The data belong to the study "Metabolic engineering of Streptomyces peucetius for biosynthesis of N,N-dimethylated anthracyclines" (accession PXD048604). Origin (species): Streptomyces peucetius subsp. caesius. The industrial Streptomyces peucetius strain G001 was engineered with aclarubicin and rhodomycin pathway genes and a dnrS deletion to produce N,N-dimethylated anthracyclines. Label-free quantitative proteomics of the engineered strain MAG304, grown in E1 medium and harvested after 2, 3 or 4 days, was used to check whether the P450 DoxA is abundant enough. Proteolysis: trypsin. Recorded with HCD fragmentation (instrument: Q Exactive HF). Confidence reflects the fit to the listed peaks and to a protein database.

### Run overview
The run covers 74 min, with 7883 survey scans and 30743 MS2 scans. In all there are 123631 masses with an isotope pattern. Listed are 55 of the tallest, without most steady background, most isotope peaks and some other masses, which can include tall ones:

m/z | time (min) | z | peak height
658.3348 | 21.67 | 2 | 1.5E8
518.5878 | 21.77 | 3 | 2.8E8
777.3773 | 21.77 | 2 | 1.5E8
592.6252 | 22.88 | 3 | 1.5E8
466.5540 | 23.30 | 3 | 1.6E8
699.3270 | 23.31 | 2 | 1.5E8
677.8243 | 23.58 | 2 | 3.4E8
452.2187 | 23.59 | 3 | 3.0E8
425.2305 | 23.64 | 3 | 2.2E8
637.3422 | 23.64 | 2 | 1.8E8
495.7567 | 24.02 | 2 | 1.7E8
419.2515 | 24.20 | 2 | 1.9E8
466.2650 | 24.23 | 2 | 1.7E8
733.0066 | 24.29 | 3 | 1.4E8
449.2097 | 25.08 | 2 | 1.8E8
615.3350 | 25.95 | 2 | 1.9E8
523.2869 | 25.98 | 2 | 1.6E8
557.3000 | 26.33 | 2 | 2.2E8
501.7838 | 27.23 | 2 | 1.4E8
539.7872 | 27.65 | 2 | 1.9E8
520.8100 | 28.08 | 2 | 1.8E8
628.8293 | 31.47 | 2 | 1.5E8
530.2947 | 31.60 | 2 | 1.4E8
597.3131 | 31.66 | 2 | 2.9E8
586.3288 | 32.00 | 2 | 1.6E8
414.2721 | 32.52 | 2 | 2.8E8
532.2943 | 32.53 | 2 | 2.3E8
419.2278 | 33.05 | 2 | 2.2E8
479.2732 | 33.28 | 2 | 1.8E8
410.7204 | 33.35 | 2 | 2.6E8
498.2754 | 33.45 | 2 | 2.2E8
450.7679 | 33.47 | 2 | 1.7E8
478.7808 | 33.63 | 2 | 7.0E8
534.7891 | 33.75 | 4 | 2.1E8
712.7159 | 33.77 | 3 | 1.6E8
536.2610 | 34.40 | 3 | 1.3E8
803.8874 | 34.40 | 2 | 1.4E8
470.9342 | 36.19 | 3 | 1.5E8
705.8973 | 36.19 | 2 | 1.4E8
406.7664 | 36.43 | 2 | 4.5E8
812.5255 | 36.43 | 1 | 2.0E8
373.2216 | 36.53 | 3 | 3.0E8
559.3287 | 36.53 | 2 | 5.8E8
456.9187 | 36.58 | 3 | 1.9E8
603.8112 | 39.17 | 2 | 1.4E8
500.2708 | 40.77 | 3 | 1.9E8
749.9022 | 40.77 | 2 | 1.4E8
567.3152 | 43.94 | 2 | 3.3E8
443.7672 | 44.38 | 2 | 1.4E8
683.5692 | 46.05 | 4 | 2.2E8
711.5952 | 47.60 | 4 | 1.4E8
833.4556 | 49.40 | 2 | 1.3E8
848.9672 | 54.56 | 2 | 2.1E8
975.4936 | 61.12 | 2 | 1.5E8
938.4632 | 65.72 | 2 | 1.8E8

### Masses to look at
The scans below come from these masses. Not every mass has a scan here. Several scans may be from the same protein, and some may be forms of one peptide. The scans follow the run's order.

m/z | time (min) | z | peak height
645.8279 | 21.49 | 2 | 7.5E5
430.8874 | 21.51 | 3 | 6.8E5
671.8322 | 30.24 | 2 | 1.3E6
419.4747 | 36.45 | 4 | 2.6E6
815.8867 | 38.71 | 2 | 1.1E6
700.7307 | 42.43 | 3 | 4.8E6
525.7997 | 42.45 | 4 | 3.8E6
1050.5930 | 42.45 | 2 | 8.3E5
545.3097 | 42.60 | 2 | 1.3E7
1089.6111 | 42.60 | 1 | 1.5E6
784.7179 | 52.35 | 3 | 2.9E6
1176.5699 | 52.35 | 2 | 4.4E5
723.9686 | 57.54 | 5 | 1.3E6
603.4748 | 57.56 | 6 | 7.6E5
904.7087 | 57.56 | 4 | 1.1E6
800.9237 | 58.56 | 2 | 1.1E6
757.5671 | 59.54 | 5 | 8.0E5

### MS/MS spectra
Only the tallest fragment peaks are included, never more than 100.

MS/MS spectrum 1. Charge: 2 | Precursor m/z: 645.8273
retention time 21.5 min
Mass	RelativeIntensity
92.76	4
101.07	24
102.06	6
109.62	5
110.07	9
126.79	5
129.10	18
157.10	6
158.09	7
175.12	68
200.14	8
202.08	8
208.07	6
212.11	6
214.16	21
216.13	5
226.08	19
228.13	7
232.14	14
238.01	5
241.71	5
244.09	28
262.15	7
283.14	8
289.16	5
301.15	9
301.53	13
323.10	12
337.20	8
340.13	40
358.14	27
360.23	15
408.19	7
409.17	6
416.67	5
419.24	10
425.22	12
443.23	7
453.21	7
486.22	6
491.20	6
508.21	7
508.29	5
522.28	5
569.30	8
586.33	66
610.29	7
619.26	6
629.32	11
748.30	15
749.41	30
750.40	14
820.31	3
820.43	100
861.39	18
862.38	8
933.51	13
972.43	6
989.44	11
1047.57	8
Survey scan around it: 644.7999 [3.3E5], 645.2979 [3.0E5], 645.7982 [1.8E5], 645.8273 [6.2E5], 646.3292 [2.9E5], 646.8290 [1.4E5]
Suggested sequence: ENNIAYPEGKR
Confidence: 99%
Assignments: 820.43 is y7 | 175.12 is y1 | 586.33 is y5 | 340.13 is b3-H2O | 244.09 is b2 | 358.14 is b3 | 226.08 is b2-H2O | 360.23 is y3 | 933.51 is y8 | 569.30 is y5-NH3 | 200.14 is internal NI-CO | 158.09 is y1-NH3 | 453.21 is b4-H2O | 228.13 is internal NI | 102.06 is a1

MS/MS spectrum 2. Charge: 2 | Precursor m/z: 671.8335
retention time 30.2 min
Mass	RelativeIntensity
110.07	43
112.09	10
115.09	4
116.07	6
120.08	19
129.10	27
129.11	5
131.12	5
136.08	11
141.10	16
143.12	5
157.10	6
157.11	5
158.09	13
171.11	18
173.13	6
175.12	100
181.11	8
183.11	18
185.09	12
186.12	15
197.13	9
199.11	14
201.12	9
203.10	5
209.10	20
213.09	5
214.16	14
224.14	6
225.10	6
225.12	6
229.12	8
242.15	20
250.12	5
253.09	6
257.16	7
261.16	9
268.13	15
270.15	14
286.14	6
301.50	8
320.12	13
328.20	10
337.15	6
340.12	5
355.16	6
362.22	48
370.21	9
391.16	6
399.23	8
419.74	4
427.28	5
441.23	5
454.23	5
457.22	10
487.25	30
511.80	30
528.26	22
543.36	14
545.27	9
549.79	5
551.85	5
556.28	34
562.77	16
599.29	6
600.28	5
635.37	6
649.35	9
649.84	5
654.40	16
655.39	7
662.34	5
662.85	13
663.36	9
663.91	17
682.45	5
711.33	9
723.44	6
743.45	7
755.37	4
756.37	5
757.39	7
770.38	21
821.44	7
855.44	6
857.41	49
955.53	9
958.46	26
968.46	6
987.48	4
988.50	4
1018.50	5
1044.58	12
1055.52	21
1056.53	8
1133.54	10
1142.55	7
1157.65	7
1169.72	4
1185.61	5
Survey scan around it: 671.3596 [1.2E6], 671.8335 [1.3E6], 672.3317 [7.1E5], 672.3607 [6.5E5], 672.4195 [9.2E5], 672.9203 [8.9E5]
Suggested sequence: not identified

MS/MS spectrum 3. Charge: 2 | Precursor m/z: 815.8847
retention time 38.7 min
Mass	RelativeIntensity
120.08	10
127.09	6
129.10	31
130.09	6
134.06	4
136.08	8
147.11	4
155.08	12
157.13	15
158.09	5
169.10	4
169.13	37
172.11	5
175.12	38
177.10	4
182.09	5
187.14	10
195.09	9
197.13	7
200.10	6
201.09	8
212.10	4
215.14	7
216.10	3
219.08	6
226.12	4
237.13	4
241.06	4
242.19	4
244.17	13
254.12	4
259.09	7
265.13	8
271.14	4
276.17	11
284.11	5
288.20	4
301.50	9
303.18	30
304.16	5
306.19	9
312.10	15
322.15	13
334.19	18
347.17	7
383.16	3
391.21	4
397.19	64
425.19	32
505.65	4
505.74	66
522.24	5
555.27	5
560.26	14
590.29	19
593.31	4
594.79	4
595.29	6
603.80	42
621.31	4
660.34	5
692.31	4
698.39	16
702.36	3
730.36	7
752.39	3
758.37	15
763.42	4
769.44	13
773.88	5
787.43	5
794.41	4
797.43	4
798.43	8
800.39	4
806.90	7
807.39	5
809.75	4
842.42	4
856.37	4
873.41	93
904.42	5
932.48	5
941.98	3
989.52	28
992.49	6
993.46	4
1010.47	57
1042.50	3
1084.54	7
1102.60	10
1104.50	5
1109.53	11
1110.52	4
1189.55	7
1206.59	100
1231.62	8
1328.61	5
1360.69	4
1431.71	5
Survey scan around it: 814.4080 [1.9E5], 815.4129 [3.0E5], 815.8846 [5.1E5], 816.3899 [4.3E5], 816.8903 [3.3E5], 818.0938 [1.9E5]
Suggested sequence: C(pyrocam)PAIPVHGPEGTEQR
Confidence: 75%
Protein: MBL fold metallo-hydrolase (OGH68_13185, A0ABY6I5Q9), if the peptide is right
Assignments: 1206.59 is y11 | 873.41 is y8 | 505.74 is y9 2+ | 397.19 is a4 | 1010.47 is y9 | 603.80 is y11 2+ | 175.12 is y1 | 169.13 is internal PV-CO | 425.19 is b4 | 303.18 is y2 | 590.29 is y5 | 334.19 is internal PVH | 312.10 is b3 | 758.37 is b7 | 155.08 is internal GP | 1109.53 is y10 | 195.09 is internal HG | 197.13 is internal PV | 1189.55 is y11-NH3 | 127.09 is internal GP-CO | 595.29 is y11-NH3 2+ | 158.09 is y1-NH3 | 284.11 is a3 | 660.34 is y12 2+ | 1328.61 is b13 | 522.24 is b5 | 555.27 is y10 2+ | 241.06 is b2 | 594.79 is y11-H2O 2+ | 237.13 is internal VH | 621.31 is b6 | 593.31 is a6 | 169.10 is internal PA | 391.21 is internal PVHG | 856.37 is y8-NH3

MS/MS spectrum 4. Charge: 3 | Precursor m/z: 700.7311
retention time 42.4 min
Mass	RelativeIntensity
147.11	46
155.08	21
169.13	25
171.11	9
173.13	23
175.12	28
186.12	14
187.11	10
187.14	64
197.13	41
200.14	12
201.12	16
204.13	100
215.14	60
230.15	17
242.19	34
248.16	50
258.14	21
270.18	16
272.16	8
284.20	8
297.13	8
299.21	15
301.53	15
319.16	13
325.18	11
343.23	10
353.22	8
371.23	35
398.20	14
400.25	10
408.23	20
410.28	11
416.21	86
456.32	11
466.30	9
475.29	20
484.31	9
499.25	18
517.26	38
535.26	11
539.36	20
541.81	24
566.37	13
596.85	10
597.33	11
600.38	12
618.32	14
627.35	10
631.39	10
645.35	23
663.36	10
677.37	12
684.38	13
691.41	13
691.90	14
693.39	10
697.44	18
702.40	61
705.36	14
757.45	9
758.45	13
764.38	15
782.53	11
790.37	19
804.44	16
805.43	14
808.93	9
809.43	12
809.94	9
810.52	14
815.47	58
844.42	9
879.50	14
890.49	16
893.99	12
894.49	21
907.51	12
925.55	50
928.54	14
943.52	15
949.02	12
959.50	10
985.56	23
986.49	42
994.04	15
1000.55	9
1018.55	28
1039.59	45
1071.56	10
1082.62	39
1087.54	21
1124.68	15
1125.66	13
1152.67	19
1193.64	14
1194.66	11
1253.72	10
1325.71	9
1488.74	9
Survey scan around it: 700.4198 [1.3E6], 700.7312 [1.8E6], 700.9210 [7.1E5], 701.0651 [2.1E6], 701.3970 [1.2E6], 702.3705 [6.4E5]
Suggested sequence: ITVGIKYDQPGLGLKTPDGK
Confidence: 99%
Assignments: 204.13 is y2 | 416.21 is y4 | 187.14 is a2 | 215.14 is b2 | 815.47 is y8 | 147.11 is y1 | 197.13 is b2-H2O | 1082.62 is y11 | 517.26 is y5 | 371.23 is b4 | 242.19 is internal IK | 1018.55 is b9 | 541.81 is y11 2+ | 645.35 is y6 | 173.13 is internal TV-CO | 985.56 is y10 | 258.14 is internal TVG | 155.08 is internal PG | 894.49 is y17 2+ M+1 | 408.23 is y8 2+ | 499.25 is y5-H2O | 230.15 is internal KT | 201.12 is internal TV | 270.18 is internal VGI | 890.49 is b8 | 299.21 is internal GIK | 994.04 is y19 2+ | 943.52 is y18 2+ | 186.12 is y2-H2O | 398.20 is y4-H2O | 1193.64 is y12-NH3 | 928.54 is y9 | 566.37 is internal PGLGLK | 319.16 is y3 | 758.45 is y7 | 893.99 is y17 2+ | 809.43 is y15 2+ M+1 | 949.02 is b18 2+ | 456.32 is a5 | 597.33 is y12-NH3 2+ | 325.18 is internal PGLG | 400.25 is internal GLKT | 663.36 is y13 2+ | 343.23 is a4 | 187.11 is y2-NH3 | 627.35 is y6-H2O | 1325.71 is y13 | 808.93 is y15 2+ | 171.11 is internal GI | 757.45 is b7-H2O | 1000.55 is b9-H2O | 466.30 is b5-H2O | 484.31 is b5 | 284.20 is internal LGL | 353.22 is b4-H2O

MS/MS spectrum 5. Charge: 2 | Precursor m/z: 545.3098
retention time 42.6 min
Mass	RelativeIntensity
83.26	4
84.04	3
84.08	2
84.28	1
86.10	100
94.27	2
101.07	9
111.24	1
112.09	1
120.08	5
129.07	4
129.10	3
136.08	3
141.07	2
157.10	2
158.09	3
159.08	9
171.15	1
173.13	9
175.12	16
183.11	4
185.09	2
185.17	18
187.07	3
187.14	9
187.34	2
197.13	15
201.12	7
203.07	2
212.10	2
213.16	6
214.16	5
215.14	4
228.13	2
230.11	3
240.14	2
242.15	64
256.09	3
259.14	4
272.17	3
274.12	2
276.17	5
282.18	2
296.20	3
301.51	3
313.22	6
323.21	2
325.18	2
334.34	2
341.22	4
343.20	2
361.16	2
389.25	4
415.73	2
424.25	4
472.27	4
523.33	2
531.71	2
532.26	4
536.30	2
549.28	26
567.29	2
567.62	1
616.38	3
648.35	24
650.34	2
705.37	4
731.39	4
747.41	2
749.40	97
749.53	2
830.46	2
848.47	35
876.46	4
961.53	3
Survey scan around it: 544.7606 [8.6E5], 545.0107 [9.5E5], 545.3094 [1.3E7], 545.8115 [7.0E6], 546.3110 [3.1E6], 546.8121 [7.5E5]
Suggested sequence: GALVTVC(cam)LTR
Confidence: 99%
Assignments: 86.10 is Imm-L/I | 749.40 is y6 | 242.15 is b3 | 848.47 is y7 | 549.28 is y4 | 648.35 is y5 | 185.17 is internal LV-CO | 175.12 is y1 | 197.13 is internal LT-H2O | 101.07 is a2 | 187.14 is internal LT-CO | 173.13 is internal VT-CO | 201.12 is internal VT | 313.22 is a4 | 213.16 is internal LV | 214.16 is a3 | 276.17 is y2 | 129.07 is b2 | 532.26 is y4-NH3 | 215.14 is internal LT | 341.22 is b4 | 183.11 is internal VT-H2O | 424.25 is b5-H2O | 472.27 is y8-H2O 2+ | 259.14 is y2-NH3 | 731.39 is y6-H2O | 389.25 is y3 | 158.09 is y1-NH3 | 274.12 is internal C(cam)L | 361.16 is internal TVC(cam) | 523.33 is b6-H2O | 415.73 is y7-H2O 2+ | 536.30 is precursor-H2O 2+ | 830.46 is y7-H2O | 323.21 is b4-H2O | 112.09 is Imm-R-NH3

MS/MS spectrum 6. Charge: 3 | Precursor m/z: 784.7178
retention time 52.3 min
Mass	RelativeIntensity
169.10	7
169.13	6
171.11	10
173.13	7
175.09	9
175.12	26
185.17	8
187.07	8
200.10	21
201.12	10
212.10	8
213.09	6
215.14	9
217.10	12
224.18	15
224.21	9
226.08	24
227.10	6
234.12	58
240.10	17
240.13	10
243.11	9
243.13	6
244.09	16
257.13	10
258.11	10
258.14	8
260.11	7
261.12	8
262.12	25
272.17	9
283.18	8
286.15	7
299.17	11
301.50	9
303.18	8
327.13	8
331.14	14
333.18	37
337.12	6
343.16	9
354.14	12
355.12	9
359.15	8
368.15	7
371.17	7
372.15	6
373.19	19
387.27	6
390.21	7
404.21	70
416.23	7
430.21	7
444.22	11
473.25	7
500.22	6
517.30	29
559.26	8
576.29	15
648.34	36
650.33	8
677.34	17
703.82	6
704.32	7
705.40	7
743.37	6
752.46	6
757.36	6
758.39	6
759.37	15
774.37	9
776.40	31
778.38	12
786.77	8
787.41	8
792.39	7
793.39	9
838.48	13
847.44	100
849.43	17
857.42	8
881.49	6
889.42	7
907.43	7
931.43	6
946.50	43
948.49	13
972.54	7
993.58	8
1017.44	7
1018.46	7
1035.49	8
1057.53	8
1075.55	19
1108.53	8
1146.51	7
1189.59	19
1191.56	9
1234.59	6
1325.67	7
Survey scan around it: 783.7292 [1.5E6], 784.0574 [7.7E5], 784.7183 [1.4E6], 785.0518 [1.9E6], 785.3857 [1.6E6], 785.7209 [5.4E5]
Suggested sequence: NFKWTTEQQNEVAQMIAGEK
Confidence: 99%
Assignments: 847.44 is y8 | 404.21 is y4 | 234.12 is a2 | 946.50 is y9 | 333.18 is y3 | 648.34 is y6 | 776.40 is y7 | 517.30 is y5 | 262.12 is b2 | 226.08 is internal NE-H2O | 200.10 is internal AQ | 1189.59 is y11 | 373.19 is b3-NH3 | 1075.55 is y10 | 240.10 is internal EQ-H2O | 677.34 is b5 | 244.09 is internal NE | 759.37 is y7-NH3 | 576.29 is b4 | 331.14 is internal AQM | 354.14 is internal QNE-H2O | 778.38 is b6 | 299.17 is internal VAQ | 171.11 is internal VA | 257.13 is internal QQ | 258.11 is internal EQ | 343.16 is internal NEV | 243.11 is internal QN | 1057.53 is y10-H2O | 650.33 is y12-H2O 2+ | 1035.49 is b8 | 187.07 is internal GE | 559.26 is b4-NH3 | 258.14 is y2-H2O | 889.42 is b7-H2O | 260.11 is internal QM | 416.23 is internal KWT | 907.43 is b7 | 390.21 is b3 | 371.17 is internal QQN | 1146.51 is b9-NH3 | 430.21 is internal VAQM | 1018.46 is b8-NH3 | 372.15 is internal QNE | 758.39 is y7-H2O | 703.82 is b11 2+

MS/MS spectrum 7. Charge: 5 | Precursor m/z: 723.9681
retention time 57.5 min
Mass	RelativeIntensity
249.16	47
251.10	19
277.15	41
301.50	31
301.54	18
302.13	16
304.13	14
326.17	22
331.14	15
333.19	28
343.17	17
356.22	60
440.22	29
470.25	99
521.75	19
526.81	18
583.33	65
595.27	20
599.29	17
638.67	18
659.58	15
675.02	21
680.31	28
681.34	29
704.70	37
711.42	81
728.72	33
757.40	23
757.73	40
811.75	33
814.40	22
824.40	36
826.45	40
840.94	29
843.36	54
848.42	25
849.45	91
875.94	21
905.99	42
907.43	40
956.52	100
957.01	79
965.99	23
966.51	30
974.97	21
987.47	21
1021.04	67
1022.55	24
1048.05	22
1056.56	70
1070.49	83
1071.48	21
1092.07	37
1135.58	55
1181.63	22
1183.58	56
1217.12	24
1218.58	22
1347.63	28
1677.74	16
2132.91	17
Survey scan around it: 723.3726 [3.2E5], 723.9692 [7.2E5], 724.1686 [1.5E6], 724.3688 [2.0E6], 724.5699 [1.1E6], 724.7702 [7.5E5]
Suggested sequence: VQDEAGHGLYLYSAAETLGTSRDELLDKLHTGR
Confidence: 99%
Assignments: 956.52 is y17 2+ | 470.25 is y4 | 849.45 is y15 2+ | 1070.49 is b10 | 711.42 is y6 | 1056.56 is y19 2+ | 1021.04 is y18 2+ | 583.33 is y5 | 356.22 is y6 2+ | 1183.58 is b11 | 1135.58 is y21 2+ | 249.16 is internal LY-CO | 905.99 is y16 2+ | 277.15 is internal LY | 907.43 is b9 | 826.45 is y7 | 704.70 is y19 3+ | 1092.07 is y20 2+ | 811.75 is y22 3+ | 840.94 is y15-NH3 2+ | 333.19 is y3 | 1217.12 is y22 2+ | 757.40 is y21 3+ | 1048.05 is y19-NH3 2+ | 251.10 is internal YS | 526.81 is y9 2+ | 343.17 is b3 | 302.13 is internal AET

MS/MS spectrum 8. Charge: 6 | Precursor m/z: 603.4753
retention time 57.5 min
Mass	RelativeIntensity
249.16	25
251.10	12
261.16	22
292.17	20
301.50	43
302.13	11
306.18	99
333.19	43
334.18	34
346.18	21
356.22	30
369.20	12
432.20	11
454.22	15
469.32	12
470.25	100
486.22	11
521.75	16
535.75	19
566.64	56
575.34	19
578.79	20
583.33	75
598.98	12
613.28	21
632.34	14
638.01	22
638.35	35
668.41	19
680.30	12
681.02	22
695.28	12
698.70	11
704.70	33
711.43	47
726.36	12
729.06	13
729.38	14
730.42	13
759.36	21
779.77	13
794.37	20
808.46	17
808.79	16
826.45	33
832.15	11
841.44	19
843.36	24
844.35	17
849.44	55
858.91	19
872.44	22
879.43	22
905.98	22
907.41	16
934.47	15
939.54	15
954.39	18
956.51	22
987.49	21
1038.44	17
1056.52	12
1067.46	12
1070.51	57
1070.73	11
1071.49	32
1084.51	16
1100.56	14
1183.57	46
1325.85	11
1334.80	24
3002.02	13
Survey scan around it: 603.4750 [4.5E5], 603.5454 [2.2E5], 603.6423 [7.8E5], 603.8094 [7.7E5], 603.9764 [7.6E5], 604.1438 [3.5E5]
Same neutral mass as scan 7, in a different charge state and at about the same time. Shared peaks include scan 7's y5, y6, y6 2+, y7, y15 2+, y16 2+, y17 2+ and y19 3+.
Suggested sequence: VQDEAGHGLYLYSAAETLGTSRDELLDKLHTGR
Confidence: 90%
Assignments: 470.25 is y4 | 583.33 is y5 | 1070.51 is b10 | 566.64 is y15 3+ | 849.44 is y15 2+ | 711.43 is y6 | 1183.57 is b11 | 333.19 is y3 | 638.35 is y17 3+ M+1 | 704.70 is y19 3+ | 826.45 is y7 | 356.22 is y6 2+ | 905.98 is y16 2+ | 956.51 is y17 2+ | 638.01 is y17 3+ | 681.02 is y18 3+ | 879.43 is a9 | 292.17 is y5 2+ | 535.75 is b10 2+ | 907.41 is b9 | 454.22 is b9 2+ | 939.54 is y8 | 251.10 is internal YS | 302.13 is internal AET

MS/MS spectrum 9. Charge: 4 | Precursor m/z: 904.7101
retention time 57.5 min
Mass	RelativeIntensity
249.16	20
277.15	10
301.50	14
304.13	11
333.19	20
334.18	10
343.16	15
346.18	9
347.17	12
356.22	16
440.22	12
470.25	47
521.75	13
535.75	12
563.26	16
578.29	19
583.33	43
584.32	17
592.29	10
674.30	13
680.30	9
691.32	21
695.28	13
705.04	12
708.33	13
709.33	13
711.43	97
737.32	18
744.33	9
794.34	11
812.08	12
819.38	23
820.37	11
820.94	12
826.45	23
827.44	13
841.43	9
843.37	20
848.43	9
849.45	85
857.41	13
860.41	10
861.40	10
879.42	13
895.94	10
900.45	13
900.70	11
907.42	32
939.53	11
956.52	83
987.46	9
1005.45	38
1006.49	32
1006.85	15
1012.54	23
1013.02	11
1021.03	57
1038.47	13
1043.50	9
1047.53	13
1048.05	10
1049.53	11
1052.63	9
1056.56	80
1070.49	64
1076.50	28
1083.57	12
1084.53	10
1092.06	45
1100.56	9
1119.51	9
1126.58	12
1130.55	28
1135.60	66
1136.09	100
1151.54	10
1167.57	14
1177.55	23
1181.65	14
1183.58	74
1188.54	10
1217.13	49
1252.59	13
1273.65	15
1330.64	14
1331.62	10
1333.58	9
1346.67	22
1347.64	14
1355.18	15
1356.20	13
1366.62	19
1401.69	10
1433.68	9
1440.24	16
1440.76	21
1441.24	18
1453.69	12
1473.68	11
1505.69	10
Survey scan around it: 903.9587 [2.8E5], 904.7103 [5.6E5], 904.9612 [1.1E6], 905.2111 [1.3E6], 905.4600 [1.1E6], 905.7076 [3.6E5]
The same neutral mass as scan 8, in a different charge state and at about the same time. Recurring here: that scan's y4, y5, y6, y6 2+, y7, y8, y15 2+ and y17 2+.
Suggested sequence: VQDEAGHGLYLYSAAETLGTSRDELLDKLHTGR
Confidence: 99%
Assignments: 711.43 is y6 | 849.45 is y15 2+ | 956.52 is y17 2+ | 1056.56 is y19 2+ | 1183.58 is b11 | 1135.60 is y21 2+ | 1070.49 is b10 | 1021.03 is y18 2+ | 1217.13 is y22 2+ | 470.25 is y4 | 1092.06 is y20 2+ | 583.33 is y5 | 907.42 is b9 | 826.45 is y7 | 1012.54 is y18-NH3 2+ | 1346.67 is y24-NH3 2+ | 333.19 is y3 | 249.16 is internal LY-CO | 737.32 is b7 | 356.22 is y6 2+ | 1440.24 is y26 2+ | 1355.18 is y24 2+ | 1273.65 is y23 2+ | 343.16 is b3 | 1181.65 is y10 | 1330.64 is b25-NH3 2+ | 709.33 is a7 | 1047.53 is y19-H2O 2+ | 708.33 is b13-H2O 2+ | 900.45 is precursor-NH3 4+ | 820.94 is y14 2+ | 1126.58 is y21-H2O 2+ | 440.22 is internal YLY | 535.75 is b10 2+ | 1083.57 is y20-NH3 2+ | 794.34 is b8 | 1049.53 is b29 3+ | 939.53 is y8 | 900.70 is precursor-NH3 4+ M+1 | 277.15 is internal LY | 592.29 is b11 2+ | 334.18 is internal GLY | 1151.54 is b22-H2O 2+ | 1048.05 is y19-NH3 2+ | 1052.63 is y9 | 1433.68 is b13 | 744.33 is b14-NH3 2+

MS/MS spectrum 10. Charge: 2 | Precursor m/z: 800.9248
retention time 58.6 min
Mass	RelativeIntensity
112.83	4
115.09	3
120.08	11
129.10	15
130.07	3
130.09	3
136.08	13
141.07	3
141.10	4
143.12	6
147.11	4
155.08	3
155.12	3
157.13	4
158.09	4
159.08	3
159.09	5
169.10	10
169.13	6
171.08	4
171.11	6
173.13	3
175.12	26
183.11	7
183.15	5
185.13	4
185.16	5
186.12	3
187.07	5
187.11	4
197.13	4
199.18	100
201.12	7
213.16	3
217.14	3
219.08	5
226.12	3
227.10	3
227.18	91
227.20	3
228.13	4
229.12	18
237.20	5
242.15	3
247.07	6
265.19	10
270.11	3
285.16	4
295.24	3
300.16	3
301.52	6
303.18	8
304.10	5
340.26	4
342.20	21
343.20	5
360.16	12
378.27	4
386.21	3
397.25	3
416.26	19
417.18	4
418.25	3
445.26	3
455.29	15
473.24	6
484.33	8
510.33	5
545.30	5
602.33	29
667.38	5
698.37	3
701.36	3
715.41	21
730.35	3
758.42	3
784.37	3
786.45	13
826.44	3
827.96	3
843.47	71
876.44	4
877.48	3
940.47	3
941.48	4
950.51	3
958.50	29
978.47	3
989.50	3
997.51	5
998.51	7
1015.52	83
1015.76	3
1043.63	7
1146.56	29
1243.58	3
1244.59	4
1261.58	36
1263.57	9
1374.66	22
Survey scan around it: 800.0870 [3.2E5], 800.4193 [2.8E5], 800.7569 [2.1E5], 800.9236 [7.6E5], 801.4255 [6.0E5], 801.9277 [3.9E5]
Suggested sequence: LLLDMGN(deam)GALGELQR
Confidence: 99%
Protein: MBL fold metallo-hydrolase (OGH68_13185, A0ABY6I5Q9)
Assignments: 199.18 is a2 | 227.18 is b2 | 1015.52 is y10 | 843.47 is y8 | 1261.58 is y12 | 958.50 is y9 | 602.33 is y5 | 1146.56 is y11 | 175.12 is y1 | 1374.66 is y13 | 342.20 is internal LLD | 715.41 is y6 | 416.26 is y3 | 229.12 is internal LD | 455.29 is b4 | 786.45 is y7 | 360.16 is internal LDM | 303.18 is y2 | 201.12 is internal LD-CO | 171.11 is internal LG | 247.07 is internal DM | 143.12 is internal LG-CO | 473.24 is internal LLDM | 304.10 is internal DMG | 545.30 is y4 | 219.08 is internal DM-CO | 997.51 is y10-H2O | 187.07 is internal GE | 941.48 is y9-NH3 | 185.13 is internal AL | 1244.59 is y12-H2O M+1 | 158.09 is y1-NH3 | 417.18 is internal LDMG | 157.13 is internal AL-CO | 340.26 is b3 | 159.08 is internal GE-CO | 1243.58 is y12-H2O | 242.15 is internal LQ | 300.16 is internal LGE | 826.44 is y8-NH3

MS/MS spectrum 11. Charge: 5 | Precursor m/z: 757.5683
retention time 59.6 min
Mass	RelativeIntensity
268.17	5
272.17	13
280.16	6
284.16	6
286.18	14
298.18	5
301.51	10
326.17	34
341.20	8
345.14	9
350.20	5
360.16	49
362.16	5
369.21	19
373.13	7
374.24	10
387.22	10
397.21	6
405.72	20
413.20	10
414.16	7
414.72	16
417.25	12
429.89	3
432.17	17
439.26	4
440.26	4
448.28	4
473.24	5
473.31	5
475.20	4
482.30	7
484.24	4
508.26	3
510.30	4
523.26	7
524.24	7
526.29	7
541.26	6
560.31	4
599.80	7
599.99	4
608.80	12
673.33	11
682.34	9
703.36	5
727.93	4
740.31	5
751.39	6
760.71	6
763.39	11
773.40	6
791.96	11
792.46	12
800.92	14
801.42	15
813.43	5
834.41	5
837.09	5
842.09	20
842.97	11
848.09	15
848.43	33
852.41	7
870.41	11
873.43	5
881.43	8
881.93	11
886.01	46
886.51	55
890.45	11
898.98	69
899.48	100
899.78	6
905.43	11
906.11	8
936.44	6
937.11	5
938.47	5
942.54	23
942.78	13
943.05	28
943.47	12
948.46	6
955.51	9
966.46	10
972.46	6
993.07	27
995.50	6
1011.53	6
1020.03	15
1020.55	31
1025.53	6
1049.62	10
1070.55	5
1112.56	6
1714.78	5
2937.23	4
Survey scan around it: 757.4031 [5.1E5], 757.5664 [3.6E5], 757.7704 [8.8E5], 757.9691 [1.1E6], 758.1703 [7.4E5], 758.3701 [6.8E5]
Suggested sequence: SEQSPLDLAEGDPFGPHNLPYGVFTTADEPDRRR
Confidence: 90%
Assignments: 848.43 is y22 3+ M+1 | 405.72 is y6-H2O 2+ | 432.17 is b4 | 414.72 is y6 2+ | 848.09 is y22 3+ | 943.47 is y7 | 608.80 is y10 2+ | 870.41 is b8 | 881.93 is y15-NH3 2+ | 890.45 is y15 2+ | 905.43 is y24 3+ | 673.33 is y11-H2O 2+ | 682.34 is y11 2+ | 345.14 is b3 | 341.20 is y5-H2O 2+ | 881.43 is y15-H2O 2+ | 414.16 is b4-H2O | 852.41 is b8-H2O | 599.80 is y10-H2O 2+ | 948.46 is y25 3+ | 751.39 is y13-H2O 2+ | 995.50 is y17-NH3 2+ | 1112.56 is y19-NH3 2+ | 938.47 is y16-NH3 2+ | 350.20 is y5 2+ | 740.31 is b7-NH3

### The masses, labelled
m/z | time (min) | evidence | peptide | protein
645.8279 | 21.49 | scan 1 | ENNIAYPEGKR | -
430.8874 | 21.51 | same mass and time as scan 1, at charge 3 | ENNIAYPEGKR | -
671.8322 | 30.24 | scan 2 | no label | -
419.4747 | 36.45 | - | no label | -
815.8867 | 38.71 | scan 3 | C(pyrocam)PAIPVHGPEGTEQR (uncertain) | MBL fold metallo-hydrolase (A0ABY6I5Q9), if the peptide is right
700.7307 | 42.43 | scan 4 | ITVGIKYDQPGLGLKTPDGK | -
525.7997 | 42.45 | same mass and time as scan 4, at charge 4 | ITVGIKYDQPGLGLKTPDGK | -
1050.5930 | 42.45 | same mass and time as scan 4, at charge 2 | ITVGIKYDQPGLGLKTPDGK | -
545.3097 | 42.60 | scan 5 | GALVTVC(cam)LTR | -
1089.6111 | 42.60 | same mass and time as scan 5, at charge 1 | GALVTVC(cam)LTR | -
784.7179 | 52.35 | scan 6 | NFKWTTEQQNEVAQMIAGEK | -
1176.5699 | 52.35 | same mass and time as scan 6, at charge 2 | NFKWTTEQQNEVAQMIAGEK | -
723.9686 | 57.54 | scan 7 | VQDEAGHGLYLYSAAETLGTSRDELLDKLHTGR | -
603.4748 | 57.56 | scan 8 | VQDEAGHGLYLYSAAETLGTSRDELLDKLHTGR | -
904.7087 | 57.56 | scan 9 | VQDEAGHGLYLYSAAETLGTSRDELLDKLHTGR | -
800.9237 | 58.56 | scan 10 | LLLDMGN(deam)GALGELQR | MBL fold metallo-hydrolase (A0ABY6I5Q9)
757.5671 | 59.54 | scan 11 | SEQSPLDLAEGDPFGPHNLPYGVFTTADEPDRRR | -